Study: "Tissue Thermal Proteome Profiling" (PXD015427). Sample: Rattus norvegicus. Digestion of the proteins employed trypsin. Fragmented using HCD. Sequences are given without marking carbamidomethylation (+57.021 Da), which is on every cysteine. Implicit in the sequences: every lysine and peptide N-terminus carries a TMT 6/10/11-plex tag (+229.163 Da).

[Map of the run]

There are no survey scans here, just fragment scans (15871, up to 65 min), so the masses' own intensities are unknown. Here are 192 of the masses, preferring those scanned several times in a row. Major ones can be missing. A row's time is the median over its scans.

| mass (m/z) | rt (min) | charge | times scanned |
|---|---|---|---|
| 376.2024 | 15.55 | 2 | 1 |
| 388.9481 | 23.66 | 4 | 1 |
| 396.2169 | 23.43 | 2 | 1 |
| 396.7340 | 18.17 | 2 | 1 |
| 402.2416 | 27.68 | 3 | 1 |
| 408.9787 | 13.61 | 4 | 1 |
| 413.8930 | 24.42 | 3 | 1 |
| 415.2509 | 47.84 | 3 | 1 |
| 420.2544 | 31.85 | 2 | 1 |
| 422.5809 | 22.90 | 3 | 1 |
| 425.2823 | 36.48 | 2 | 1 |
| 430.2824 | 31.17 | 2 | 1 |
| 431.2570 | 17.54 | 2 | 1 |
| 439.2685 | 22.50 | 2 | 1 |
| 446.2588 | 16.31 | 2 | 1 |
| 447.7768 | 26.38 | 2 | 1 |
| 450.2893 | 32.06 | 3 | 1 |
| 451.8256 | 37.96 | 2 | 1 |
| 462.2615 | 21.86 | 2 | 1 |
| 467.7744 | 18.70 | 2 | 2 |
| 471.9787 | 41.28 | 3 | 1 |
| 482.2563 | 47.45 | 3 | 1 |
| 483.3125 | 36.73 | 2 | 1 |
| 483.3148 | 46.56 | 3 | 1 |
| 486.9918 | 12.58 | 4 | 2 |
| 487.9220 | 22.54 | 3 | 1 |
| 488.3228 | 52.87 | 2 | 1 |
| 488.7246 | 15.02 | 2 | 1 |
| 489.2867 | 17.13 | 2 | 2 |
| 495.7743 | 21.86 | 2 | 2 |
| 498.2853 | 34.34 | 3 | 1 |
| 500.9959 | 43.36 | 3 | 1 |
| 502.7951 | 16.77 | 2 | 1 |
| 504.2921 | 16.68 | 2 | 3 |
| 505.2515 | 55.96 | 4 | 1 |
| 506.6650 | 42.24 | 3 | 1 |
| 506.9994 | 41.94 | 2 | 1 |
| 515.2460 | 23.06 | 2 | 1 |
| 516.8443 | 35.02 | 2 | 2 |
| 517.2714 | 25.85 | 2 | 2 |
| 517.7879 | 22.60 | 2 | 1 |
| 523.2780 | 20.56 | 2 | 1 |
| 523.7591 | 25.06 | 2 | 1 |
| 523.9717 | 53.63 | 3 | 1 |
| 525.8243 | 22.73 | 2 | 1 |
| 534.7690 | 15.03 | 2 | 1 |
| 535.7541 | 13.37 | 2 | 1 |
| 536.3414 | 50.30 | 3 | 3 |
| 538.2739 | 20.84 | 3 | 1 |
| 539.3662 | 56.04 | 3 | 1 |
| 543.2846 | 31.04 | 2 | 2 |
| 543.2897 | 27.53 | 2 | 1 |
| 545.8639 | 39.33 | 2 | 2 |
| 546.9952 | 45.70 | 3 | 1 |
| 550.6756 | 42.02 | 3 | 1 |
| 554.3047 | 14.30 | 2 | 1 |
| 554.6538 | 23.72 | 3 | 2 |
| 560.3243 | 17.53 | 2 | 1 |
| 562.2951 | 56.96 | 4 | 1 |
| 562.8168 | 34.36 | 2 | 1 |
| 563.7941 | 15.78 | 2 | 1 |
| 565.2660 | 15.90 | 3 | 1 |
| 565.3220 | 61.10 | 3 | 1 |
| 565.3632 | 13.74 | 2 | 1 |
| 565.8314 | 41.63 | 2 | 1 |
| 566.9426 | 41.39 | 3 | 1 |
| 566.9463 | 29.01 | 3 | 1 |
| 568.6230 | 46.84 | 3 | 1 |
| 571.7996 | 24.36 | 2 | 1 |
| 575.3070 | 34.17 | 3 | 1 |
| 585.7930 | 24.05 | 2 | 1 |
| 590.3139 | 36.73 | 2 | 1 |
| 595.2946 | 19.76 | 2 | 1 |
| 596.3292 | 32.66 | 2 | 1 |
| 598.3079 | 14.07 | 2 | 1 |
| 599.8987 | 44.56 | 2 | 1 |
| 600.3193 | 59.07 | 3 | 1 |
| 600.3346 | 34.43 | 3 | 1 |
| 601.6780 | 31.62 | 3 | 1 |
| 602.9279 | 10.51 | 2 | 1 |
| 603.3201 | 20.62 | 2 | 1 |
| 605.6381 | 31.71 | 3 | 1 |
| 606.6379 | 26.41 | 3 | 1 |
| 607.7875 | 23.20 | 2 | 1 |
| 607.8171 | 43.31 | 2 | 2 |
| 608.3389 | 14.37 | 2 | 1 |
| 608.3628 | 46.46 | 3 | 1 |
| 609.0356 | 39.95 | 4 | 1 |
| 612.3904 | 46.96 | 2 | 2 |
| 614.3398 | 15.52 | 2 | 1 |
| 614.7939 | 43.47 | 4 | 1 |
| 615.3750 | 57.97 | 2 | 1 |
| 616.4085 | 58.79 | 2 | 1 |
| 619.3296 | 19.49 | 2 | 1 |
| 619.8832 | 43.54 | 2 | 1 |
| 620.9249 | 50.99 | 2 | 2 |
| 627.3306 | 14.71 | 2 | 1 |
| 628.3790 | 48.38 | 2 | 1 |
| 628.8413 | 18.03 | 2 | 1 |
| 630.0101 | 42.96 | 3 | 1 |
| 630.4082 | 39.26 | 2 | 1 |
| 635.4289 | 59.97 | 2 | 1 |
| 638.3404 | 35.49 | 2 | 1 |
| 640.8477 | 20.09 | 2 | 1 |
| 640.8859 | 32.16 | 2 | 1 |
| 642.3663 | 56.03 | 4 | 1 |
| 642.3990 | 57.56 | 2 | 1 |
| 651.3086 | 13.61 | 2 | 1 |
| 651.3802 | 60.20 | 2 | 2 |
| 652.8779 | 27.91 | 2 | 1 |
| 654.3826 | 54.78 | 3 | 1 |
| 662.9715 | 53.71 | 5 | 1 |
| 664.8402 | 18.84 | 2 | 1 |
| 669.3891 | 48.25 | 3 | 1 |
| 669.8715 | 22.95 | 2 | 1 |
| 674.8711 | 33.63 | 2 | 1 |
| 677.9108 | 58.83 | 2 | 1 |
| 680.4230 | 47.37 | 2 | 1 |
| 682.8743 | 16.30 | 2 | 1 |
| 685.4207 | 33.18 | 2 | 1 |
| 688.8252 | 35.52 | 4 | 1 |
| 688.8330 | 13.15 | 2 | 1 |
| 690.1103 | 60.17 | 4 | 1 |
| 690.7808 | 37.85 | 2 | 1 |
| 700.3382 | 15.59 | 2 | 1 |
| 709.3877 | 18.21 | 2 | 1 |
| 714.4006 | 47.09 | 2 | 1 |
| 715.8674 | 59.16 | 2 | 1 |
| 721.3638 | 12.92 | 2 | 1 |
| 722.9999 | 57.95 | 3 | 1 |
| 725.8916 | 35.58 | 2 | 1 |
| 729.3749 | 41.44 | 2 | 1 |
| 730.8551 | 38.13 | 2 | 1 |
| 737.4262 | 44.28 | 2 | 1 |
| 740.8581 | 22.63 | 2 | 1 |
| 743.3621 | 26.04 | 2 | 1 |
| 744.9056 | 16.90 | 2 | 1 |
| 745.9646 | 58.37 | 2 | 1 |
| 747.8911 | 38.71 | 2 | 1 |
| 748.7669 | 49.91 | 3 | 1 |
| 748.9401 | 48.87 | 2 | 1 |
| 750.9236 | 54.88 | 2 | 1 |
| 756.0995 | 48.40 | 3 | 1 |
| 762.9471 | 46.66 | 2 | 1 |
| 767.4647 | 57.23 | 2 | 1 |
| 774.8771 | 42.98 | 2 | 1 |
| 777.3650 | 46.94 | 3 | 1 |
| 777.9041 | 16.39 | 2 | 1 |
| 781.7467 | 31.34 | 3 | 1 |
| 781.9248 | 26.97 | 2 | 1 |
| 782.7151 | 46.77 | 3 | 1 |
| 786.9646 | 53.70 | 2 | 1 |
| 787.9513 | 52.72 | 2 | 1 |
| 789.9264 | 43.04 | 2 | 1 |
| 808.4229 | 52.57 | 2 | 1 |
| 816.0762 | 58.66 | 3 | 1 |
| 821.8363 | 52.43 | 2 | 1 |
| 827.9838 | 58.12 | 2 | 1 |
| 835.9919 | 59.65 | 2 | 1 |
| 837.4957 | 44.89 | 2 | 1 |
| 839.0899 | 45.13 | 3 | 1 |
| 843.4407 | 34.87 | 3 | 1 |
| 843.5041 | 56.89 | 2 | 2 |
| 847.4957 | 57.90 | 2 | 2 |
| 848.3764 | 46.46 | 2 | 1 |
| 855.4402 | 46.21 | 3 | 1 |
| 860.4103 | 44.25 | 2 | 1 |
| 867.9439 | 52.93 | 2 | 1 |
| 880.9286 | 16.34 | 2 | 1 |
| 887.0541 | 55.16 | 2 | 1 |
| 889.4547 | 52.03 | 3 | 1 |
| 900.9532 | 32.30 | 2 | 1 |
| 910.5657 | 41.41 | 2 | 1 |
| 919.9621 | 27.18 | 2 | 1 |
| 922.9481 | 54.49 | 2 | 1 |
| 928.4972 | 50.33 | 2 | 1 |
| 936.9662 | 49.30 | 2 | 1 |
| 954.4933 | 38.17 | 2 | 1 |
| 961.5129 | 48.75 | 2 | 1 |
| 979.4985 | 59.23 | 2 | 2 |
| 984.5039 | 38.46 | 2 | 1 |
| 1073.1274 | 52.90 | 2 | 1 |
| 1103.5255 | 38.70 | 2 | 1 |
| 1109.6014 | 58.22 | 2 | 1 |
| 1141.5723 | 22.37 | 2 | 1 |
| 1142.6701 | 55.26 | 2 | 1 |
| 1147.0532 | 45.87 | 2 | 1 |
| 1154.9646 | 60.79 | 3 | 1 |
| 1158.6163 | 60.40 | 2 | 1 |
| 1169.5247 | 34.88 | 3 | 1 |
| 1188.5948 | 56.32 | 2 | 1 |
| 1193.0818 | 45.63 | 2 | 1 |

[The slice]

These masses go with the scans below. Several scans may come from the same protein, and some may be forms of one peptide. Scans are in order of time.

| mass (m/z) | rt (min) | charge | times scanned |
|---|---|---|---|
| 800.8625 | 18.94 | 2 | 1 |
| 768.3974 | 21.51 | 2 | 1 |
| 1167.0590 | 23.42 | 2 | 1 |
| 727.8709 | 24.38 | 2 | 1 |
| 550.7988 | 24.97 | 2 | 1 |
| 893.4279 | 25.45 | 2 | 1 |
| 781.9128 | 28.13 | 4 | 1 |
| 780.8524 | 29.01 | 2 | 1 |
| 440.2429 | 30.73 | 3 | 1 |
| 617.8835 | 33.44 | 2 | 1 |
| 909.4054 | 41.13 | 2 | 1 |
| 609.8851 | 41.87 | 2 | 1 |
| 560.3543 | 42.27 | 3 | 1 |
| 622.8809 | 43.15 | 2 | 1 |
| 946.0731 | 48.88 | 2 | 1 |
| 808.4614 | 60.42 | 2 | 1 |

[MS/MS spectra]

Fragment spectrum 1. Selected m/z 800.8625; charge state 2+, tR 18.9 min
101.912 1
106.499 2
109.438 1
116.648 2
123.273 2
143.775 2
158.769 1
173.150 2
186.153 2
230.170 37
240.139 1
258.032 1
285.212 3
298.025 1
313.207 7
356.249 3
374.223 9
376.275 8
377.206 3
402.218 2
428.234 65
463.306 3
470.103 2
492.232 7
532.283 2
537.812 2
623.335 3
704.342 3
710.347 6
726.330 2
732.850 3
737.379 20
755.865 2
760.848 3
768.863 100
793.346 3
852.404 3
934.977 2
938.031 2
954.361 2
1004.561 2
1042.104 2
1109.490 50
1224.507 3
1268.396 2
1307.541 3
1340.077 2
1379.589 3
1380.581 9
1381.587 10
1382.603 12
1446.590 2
Peaks accounted for: 230.170 = whole tag, 376.275 = y1, 377.206 = b1, 428.234 = b2-CH4SO, 463.306 = y2, 492.232 = b2, 623.335 = y3, 737.379 = y4, 768.863 = precursor-CH4SO^2, 852.404 = y5, 1109.490 = y7, 1224.507 = y8
Candidate sequences: {"M[+15.9949]DPCDNCSK": "confident, 99%"}

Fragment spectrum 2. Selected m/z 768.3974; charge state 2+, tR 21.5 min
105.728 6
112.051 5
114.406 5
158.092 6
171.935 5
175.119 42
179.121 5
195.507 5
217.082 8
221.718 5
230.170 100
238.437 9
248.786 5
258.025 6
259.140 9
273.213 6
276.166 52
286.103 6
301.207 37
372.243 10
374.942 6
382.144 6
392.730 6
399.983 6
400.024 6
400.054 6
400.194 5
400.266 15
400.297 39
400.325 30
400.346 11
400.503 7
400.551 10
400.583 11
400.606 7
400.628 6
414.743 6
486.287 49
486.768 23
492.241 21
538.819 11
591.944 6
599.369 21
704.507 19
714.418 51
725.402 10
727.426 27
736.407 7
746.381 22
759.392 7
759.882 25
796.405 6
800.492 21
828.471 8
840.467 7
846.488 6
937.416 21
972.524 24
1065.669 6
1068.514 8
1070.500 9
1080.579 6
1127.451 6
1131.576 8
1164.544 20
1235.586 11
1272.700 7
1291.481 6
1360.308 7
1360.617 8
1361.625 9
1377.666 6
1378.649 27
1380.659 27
Peaks accounted for: 158.092 = y1-NH3, 175.119 = y1, 230.170 = whole tag, 259.140 = y2-NH3, 273.213 = a1, 276.166 = y2, 301.207 = b1, 372.243 = b2, 486.287 = b3, 492.241 = y4, 599.369 = b4, 727.426 = b5, 759.392 = precursor-H2O^2, 759.882 = precursor-NH3^2, 828.471 = b6, 937.416 = y8, 1131.576 = b9, 1164.544 = y10, 1235.586 = y11
Candidate sequences: {"AANIQTSESETR": "confident, 99%"}

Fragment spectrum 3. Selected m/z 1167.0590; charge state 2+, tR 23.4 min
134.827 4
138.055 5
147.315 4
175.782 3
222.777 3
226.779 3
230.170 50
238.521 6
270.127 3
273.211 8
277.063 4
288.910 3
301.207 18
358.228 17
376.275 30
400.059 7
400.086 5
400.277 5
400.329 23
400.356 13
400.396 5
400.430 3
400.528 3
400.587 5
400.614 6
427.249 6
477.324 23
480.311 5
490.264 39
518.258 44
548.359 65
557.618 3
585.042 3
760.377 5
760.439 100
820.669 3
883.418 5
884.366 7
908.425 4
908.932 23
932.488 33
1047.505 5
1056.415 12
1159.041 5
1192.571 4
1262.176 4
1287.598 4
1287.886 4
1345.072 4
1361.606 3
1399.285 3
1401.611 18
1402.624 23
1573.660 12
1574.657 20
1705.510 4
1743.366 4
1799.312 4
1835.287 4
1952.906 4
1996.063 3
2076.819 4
Peaks accounted for: 230.170 = whole tag, 273.211 = a1, 301.207 = b1, 358.228 = b2, 376.275 = y1, 477.324 = y2, 490.264 = a3, 518.258 = b3, 548.359 = y3, 760.439 = y5, 883.418 = b7, 908.425 = y17^2, 932.488 = y7, 1047.505 = y8, 1401.611 = b13, 1402.624 = b13 iso1, 1573.660 = b15, 1574.657 = b15 iso1
Candidate sequences: {"AGCPPGNSTAGSN[+0.9840]GDPDATK": "confident, 98%"}

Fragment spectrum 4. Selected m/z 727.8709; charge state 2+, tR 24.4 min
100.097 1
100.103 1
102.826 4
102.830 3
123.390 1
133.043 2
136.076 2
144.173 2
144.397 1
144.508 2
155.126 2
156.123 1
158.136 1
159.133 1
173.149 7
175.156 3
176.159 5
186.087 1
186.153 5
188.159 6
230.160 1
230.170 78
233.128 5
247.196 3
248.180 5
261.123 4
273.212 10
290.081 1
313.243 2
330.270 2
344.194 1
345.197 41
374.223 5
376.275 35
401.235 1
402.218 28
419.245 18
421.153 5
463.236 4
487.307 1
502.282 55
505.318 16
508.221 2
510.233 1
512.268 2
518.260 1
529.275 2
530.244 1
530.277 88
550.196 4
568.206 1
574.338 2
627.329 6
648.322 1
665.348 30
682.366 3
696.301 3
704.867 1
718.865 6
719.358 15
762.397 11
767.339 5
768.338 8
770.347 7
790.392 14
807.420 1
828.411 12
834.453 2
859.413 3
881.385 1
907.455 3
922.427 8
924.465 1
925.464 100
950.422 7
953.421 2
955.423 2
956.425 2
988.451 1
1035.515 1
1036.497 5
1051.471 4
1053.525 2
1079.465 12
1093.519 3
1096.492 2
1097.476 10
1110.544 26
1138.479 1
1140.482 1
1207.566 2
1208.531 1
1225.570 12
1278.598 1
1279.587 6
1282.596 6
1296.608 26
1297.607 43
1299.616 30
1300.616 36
Peaks accounted for: 133.043 = imm C(cam), 136.076 = imm Y, 186.087 = int(GQ), 230.170 = whole tag, 233.128 = int(PY-CO), 261.123 = int(PY), 290.081 = int(CE), 345.197 = b1, 374.223 = a2, 376.275 = y1, 402.218 = b2, 421.153 = int(PYC), 463.236 = y5^2, 487.307 = y2-H2O, 502.282 = a3, 505.318 = y2, 512.268 = b3-H2O, 518.260 = y6-H2O^2, 530.277 = b3, 550.196 = int(PYCE), 627.329 = b4, 648.322 = y3-NH3, 665.348 = y3, 718.865 = precursor-H2O^2, 719.358 = precursor-NH3^2, 762.397 = a5, 790.392 = b5, 828.411 = y4, 907.455 = y5-H2O, 922.427 = a6, 925.464 = y5, 950.422 = b6, 1035.515 = y6-H2O, 1036.497 = y6-NH3, 1051.471 = a7, 1053.525 = y6, 1079.465 = b7, 1093.519 = y7-NH3, 1110.544 = y7
Candidate sequences: {"DGQPYCEK": "confident, 99%"}

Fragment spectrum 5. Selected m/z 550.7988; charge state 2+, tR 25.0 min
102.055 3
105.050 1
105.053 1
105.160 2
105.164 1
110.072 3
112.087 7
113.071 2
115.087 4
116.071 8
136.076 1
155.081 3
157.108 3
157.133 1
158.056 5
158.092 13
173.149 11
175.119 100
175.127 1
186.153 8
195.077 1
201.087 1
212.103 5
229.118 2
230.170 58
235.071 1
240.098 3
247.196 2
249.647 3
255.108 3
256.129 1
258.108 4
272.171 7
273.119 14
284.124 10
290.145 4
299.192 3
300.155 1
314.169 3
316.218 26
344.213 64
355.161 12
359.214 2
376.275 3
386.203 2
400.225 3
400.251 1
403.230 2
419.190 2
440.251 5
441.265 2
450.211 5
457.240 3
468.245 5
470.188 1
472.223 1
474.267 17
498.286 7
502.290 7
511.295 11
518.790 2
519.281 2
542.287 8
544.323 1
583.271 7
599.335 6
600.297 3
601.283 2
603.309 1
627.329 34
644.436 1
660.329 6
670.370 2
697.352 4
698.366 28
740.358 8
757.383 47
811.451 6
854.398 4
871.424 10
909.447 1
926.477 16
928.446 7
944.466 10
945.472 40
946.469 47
Peaks accounted for: 102.055 = imm E, 112.087 = imm R-NH3, 155.081 = int(PG), 157.108 = y1-H2O, 158.092 = y1-NH3, 175.119 = y1, 201.087 = int(EA), 229.118 = int(LD), 230.170 = whole tag, 240.098 = int(GEA-H2O), 258.108 = int(GEA), 273.119 = y2-NH3, 284.124 = int(PGE), 290.145 = y2, 300.155 = int(ALD), 314.169 = int(EAL), 316.218 = a1, 344.213 = b1, 355.161 = int(PGEA), 386.203 = y3-NH3, 403.230 = y3, 441.265 = b2, 457.240 = y4-NH3, 468.245 = int(PGEAL), 474.267 = y4, 498.286 = b3, 542.287 = precursor-NH3^2, 583.271 = int(PGEALD), 599.335 = a4, 603.309 = y5, 627.329 = b4, 660.329 = y6, 670.370 = a5, 698.366 = b5, 740.358 = y7-NH3, 757.383 = y7, 811.451 = b6, 909.447 = b7-NH3, 926.477 = b7
Candidate sequences: {"NPGEALDR": "confident, 99%"}

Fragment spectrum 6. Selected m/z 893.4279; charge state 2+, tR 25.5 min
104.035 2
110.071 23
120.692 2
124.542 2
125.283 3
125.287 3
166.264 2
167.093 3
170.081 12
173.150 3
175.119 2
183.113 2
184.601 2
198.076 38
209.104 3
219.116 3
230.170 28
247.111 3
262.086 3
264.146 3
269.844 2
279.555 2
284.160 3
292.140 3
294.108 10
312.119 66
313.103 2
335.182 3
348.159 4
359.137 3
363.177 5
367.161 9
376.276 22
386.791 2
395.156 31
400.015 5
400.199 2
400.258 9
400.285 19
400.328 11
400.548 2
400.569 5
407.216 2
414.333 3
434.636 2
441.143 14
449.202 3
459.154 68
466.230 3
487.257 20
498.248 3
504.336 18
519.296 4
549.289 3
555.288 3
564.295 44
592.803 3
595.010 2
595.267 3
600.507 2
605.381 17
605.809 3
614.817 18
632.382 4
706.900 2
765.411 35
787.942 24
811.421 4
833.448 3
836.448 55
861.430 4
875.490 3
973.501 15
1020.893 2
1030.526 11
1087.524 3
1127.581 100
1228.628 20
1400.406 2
Peaks accounted for: nothing assigned
Candidate sequences: none found

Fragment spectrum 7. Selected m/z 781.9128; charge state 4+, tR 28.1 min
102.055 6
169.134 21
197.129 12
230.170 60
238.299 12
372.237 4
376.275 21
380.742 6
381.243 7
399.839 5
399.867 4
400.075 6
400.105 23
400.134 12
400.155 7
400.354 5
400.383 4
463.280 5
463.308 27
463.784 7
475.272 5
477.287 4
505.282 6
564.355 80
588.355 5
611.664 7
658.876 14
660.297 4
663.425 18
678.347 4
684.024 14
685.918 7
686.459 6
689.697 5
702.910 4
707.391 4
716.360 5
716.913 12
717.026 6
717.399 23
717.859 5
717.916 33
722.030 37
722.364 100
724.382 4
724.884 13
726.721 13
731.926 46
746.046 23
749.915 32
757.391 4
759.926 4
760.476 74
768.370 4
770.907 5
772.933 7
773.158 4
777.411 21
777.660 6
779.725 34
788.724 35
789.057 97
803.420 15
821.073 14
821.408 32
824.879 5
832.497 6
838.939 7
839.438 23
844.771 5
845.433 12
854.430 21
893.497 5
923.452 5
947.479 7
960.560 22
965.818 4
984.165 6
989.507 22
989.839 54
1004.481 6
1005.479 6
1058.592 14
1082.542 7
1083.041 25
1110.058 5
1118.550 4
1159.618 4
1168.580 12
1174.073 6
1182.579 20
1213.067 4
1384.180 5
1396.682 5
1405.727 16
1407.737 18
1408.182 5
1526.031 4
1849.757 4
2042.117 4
Peaks accounted for: 102.055 = imm E, 230.170 = whole tag, 376.275 = y1, 380.742 = y5^2, 381.243 = y5^2 iso1, 463.308 = y2, 475.272 = b3, 564.355 = y3, 588.355 = b4, 611.664 = b12^3, 663.425 = y4, 716.913 = b9^2, 717.399 = b5, 722.030 = b15^3, 722.364 = b15^3 iso1, 724.382 = y11^2, 724.884 = y11^2 iso1, 760.476 = y5, 777.411 = precursor-NH3^4, 777.660 = precursor-NH3^4 iso1, 788.724 = b17^3, 789.057 = b17^3 iso1, 821.073 = b18^3, 821.408 = b18^3 iso1, 838.939 = b11^2, 839.438 = b11^2 iso1, 947.479 = b7, 960.560 = y7, 1082.542 = b15^2, 1083.041 = b15^2 iso1, 1174.073 = b17-NH3^2, 1182.579 = b17^2
Candidate sequences: {"GSTIETEQKEDRSEDAEPVTSK as its M+1 isotope": "confident, 99%"}

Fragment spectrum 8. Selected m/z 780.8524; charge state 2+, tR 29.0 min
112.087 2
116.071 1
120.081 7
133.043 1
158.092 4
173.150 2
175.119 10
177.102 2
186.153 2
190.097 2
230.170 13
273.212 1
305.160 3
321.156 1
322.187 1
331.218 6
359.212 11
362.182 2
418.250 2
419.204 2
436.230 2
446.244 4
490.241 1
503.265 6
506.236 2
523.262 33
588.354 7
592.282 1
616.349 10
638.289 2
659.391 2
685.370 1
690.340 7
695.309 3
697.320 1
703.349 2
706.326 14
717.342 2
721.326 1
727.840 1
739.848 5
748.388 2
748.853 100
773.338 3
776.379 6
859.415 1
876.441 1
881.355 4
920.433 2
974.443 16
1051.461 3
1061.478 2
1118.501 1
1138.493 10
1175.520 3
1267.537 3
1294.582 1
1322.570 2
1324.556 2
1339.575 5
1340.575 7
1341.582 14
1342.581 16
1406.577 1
Peaks accounted for: 112.087 = imm R-NH3, 120.081 = imm F, 133.043 = imm C(cam), 158.092 = y1-NH3, 175.119 = y1, 230.170 = whole tag, 305.160 = y2-NH3, 322.187 = y2, 331.218 = a1, 359.212 = b1, 362.182 = y3-NH3, 418.250 = a2, 419.204 = y4-NH3, 436.230 = y4, 446.244 = b2, 503.265 = b3, 506.236 = y5-NH3, 523.262 = y5, 588.354 = a4, 616.349 = b4, 638.289 = y6, 721.326 = y7-CH4SO, 748.388 = a5, 748.853 = precursor-CH4SO^2, 776.379 = b5, 859.415 = b6-CH4SO, 881.355 = y8-CH4SO, 974.443 = b7-CH4SO, 1051.461 = y10-CH4SO, 1061.478 = b8-CH4SO, 1118.501 = b9-CH4SO, 1138.493 = y11-CH4SO, 1175.520 = b10-CH4SO
Candidate sequences: {"ESGICM[+15.9949]DSGGFR": "confident, 99%"}

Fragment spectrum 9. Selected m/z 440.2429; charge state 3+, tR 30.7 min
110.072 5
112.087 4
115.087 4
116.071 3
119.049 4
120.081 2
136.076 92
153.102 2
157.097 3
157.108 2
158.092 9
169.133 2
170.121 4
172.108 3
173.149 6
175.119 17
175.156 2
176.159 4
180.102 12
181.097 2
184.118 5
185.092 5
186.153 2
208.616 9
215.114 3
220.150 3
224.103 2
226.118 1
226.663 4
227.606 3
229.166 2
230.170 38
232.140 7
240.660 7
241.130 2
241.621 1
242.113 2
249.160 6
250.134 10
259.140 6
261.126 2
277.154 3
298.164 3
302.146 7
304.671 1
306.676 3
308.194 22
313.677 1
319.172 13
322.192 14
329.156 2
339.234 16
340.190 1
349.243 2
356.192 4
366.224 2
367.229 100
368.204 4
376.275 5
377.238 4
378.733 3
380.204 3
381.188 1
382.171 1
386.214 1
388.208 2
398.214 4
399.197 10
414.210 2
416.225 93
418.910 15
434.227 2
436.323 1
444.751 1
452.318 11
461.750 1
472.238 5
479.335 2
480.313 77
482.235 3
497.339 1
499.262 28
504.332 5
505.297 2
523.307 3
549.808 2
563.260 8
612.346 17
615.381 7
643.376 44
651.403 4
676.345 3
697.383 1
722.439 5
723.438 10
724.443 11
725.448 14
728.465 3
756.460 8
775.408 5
Peaks accounted for: 110.072 = imm H, 112.087 = imm R-NH3, 136.076 = imm Y, 157.097 = int(PS-CO), 157.108 = y1-H2O, 158.092 = y1-NH3, 175.119 = y1, 184.118 = b1^2, 185.092 = int(PS), 208.616 = y4^2, 215.114 = y2-NH3, 224.103 = int(PSG-H2O), 226.118 = y6^3, 230.170 = whole tag, 232.140 = y2, 240.660 = b2^2, 242.113 = int(PSG), 249.160 = int(IY-CO), 261.126 = int(LM[+15.9949]), 277.154 = int(IY), 302.146 = y3-NH3, 319.172 = y3, 322.192 = b3^2, 339.234 = a1, 367.229 = b1, 378.733 = b4^2, 398.214 = y4-H2O, 399.197 = y4-NH3, 416.225 = y4, 418.910 = precursor-CH4SO^3, 452.318 = a2, 480.313 = b2, 499.262 = y5-CH4SO, 563.260 = y5, 612.346 = y6-CH4SO, 615.381 = a3, 643.376 = b3, 676.345 = y6, 728.465 = a4, 756.460 = b4, 775.408 = y7-CH4SO
Candidate sequences: {"HIYLM[+15.9949]PSGR": "confident, 99%"}

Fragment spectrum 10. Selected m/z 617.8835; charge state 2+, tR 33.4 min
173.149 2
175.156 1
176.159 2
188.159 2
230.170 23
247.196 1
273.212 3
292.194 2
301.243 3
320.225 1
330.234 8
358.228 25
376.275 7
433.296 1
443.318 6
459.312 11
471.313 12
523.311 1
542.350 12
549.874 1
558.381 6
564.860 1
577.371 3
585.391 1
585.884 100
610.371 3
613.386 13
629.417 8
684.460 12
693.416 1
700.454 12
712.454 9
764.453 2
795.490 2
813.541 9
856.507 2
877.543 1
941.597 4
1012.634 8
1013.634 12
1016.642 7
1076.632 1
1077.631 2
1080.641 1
Peaks accounted for: 230.170 = whole tag, 330.234 = a1, 358.228 = b1, 376.275 = y1, 443.318 = a2, 459.312 = y2-CH4SO, 471.313 = b2, 523.311 = y2, 542.350 = b3, 558.381 = y3-CH4SO, 585.391 = a4, 585.884 = precursor-CH4SO^2, 613.386 = b4, 629.417 = y4-CH4SO, 684.460 = a5, 693.416 = y4, 700.454 = y5-CH4SO, 712.454 = b5, 764.453 = y5, 795.490 = b6-CH4SO, 813.541 = y6-CH4SO, 877.543 = y6
Candidate sequences: {"QIAAVM[+15.9949]K": "confident, 99%"}

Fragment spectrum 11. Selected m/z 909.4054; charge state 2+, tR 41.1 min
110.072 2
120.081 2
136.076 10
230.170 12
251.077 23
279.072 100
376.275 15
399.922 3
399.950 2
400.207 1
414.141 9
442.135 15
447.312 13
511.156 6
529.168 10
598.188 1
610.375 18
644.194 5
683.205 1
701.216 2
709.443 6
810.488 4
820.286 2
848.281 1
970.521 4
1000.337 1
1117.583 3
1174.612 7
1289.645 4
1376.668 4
Peaks accounted for: nothing assigned
Candidate sequences: none found

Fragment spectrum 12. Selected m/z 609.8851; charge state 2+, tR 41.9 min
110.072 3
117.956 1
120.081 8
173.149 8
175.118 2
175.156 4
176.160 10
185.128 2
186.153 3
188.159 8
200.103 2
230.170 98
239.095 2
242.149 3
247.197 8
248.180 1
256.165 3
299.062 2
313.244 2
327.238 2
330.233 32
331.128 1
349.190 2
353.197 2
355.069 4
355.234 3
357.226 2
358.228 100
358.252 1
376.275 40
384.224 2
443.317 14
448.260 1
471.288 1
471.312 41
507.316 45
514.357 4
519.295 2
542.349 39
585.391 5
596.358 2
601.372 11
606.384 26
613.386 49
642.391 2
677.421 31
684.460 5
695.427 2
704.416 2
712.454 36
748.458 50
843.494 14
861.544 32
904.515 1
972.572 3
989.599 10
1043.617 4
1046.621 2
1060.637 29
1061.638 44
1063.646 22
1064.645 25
Against scan 10, the neutral mass is about 16.00 Da lighter. Shared peaks include scan 10's b1, b2, b3, b4, b5 and y1. Moved by the same mass: that scan's y2 to 507.316, y4 to 677.421, y5 to 748.458, y6 to 861.544.
Peaks accounted for: 185.128 = int(IA), 230.170 = whole tag, 242.149 = int(AAV), 256.165 = int(IAA), 330.233 = a1, 355.234 = int(IAAV), 358.228 = b1, 376.275 = y1, 443.317 = a2, 471.312 = b2, 507.316 = y2, 514.357 = a3, 542.349 = b3, 585.391 = a4, 596.358 = b4-NH3, 601.372 = precursor-NH3^2, 606.384 = y3, 613.386 = b4, 677.421 = y4, 684.460 = a5, 695.427 = b5-NH3, 712.454 = b5, 748.458 = y5, 843.494 = b6, 861.544 = y6
Candidate sequences: {"QIAAVMK": "confident, 99%"}

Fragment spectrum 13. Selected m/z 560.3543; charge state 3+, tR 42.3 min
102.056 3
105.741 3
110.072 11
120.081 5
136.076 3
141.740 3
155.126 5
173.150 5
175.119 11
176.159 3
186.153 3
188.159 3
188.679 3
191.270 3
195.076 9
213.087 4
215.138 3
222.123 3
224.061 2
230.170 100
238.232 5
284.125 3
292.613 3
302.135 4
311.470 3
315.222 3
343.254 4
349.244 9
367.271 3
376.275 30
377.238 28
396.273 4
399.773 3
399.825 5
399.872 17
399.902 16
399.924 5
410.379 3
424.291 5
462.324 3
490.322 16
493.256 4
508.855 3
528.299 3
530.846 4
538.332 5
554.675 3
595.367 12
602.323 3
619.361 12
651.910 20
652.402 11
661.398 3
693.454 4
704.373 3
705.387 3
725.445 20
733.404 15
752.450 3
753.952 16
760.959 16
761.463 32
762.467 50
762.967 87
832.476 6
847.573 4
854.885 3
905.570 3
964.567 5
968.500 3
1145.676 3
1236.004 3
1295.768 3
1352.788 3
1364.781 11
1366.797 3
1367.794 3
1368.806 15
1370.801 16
Peaks accounted for: 102.056 = imm E, 120.081 = imm F, 230.170 = whole tag, 349.244 = a1, 367.271 = y2^2, 376.275 = y1, 377.238 = b1, 424.291 = y3^2, 462.324 = a2, 490.322 = b2, 530.846 = y5^2, 554.675 = precursor-NH3^3, 595.367 = y6^2, 619.361 = b3, 651.910 = y7^2, 733.404 = b4, 832.476 = b5, 847.573 = y3
Candidate sequences: {"FLENVNKK": "confident, 99%"}

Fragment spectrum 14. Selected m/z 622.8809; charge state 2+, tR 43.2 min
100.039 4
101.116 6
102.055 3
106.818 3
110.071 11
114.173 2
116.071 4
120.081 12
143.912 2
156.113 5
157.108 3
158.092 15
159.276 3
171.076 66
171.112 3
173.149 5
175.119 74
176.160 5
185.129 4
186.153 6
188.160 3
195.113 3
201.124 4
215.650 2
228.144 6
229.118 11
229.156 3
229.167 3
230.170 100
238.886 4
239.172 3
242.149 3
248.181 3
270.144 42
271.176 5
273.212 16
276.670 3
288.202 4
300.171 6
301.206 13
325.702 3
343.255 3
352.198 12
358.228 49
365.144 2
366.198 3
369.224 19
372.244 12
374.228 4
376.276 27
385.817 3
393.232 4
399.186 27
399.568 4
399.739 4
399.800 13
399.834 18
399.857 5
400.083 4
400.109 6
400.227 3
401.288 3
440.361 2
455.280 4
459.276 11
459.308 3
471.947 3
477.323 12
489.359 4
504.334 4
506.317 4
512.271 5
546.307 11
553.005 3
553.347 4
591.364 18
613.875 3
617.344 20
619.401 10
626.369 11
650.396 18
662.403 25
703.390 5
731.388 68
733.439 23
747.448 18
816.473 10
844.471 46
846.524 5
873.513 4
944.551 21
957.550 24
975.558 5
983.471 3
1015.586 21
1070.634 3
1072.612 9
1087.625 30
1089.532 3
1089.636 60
Peaks accounted for: 157.108 = y1-H2O, 158.092 = y1-NH3, 175.119 = y1, 230.170 = whole tag, 271.176 = y2-NH3, 273.212 = a1, 288.202 = y2, 301.206 = b1, 372.244 = b2, 401.288 = y3, 459.276 = b3, 546.307 = b4, 613.875 = precursor-H2O^2, 617.344 = b5, 703.390 = a6, 731.388 = b6, 816.473 = a7, 844.471 = b7, 873.513 = y8, 944.551 = y9, 957.550 = b8, 1070.634 = b9
Candidate sequences: {"AASSANLLLR": "confident, 99%"}

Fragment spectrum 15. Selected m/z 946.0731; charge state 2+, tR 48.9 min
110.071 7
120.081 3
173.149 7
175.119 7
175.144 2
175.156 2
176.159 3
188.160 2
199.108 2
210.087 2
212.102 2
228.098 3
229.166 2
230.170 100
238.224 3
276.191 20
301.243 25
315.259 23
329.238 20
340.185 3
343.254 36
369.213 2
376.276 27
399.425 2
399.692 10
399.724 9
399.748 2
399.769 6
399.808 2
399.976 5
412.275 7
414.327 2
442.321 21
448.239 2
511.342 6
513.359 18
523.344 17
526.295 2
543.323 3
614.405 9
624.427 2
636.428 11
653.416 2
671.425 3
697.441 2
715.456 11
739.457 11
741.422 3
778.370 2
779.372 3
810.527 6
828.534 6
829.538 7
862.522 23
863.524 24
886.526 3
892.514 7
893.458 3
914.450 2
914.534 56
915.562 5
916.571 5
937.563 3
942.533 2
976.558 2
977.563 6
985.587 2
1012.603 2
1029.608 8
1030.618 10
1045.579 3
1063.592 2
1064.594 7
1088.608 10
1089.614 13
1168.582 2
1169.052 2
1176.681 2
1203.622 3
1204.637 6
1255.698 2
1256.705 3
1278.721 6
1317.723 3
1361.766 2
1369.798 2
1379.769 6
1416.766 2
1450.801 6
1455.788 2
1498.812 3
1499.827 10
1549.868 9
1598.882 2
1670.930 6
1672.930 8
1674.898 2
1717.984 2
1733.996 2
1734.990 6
Peaks accounted for: 120.081 = imm F, 230.170 = whole tag, 315.259 = a1, 340.185 = int(PEL), 343.254 = b1, 376.276 = y1, 414.327 = a2, 442.321 = b2, 513.359 = b3, 523.344 = y2, 614.405 = b4, 636.428 = y3, 697.441 = b5-H2O, 715.456 = b5, 810.527 = b6-H2O, 828.534 = b6, 829.538 = b6 iso1, 862.522 = y5, 863.524 = y5 iso1, 915.562 = b7, 916.571 = b7 iso1, 937.563 = precursor-NH3^2, 976.558 = y6, 1029.608 = b8, 1030.618 = b8 iso1, 1045.579 = y7-H2O, 1063.592 = y7, 1176.681 = y8, 1255.698 = b10, 1256.705 = b10 iso1, 1361.766 = y10-NH3, 1498.812 = b12-NH3
Candidate sequences: {"IVATTLSNPELFK": "confident, 99%"}

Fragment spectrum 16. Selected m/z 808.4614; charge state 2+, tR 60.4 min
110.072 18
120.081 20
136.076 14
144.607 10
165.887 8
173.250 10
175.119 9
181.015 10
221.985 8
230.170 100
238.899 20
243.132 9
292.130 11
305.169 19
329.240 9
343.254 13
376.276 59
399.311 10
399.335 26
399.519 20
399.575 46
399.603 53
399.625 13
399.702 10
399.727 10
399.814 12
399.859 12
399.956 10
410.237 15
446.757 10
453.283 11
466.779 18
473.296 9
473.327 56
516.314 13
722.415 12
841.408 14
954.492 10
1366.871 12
Peaks accounted for: nothing assigned
Candidate sequences: no reliable match

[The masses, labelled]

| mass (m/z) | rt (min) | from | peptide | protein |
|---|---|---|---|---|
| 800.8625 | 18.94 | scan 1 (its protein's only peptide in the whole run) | M[+15.9949]DPCDNCSK | Slc30a4 (rests on one peptide) |
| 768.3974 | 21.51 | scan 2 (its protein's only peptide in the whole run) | AANIQTSESETR | Plekhh2 (rests on one peptide) |
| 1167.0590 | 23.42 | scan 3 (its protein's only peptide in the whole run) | AGCPPGNSTAGSN[+0.9840]GDPDATK | Wars1 (rests on one peptide) |
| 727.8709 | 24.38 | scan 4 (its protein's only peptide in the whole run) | DGQPYCEK | Pxn (rests on one peptide) |
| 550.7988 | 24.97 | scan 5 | NPGEALDR | Pik3cd |
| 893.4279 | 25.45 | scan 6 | unknown | - |
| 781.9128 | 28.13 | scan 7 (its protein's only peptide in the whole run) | GSTIETEQKEDRSEDAEPVTSK as its M+1 isotope | Enah (rests on one peptide) |
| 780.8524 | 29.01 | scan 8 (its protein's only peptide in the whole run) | ESGICM[+15.9949]DSGGFR | Scrn2 (rests on one peptide) |
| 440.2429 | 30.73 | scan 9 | HIYLM[+15.9949]PSGR | Got1 |
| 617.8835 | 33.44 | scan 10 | QIAAVM[+15.9949]K | Got1 |
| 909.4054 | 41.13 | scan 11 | unknown | - |
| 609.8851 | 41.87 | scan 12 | QIAAVMK | Got1 |
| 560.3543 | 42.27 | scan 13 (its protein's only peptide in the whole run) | FLENVNKK | Prr12 (rests on one peptide) |
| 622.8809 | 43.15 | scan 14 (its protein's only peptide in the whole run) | AASSANLLLR | Eml3 (rests on one peptide) |
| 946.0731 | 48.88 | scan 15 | IVATTLSNPELFK | Got1 |
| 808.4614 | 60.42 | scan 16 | unknown | - |

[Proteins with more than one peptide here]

- Scans 9, 10, 12 and 15: 3 peptides of Aspartate aminotransferase, cytoplasmic (Got1, P13221). These scans cover residues 208-214, 306-318 and 379-387 of its 413 residues.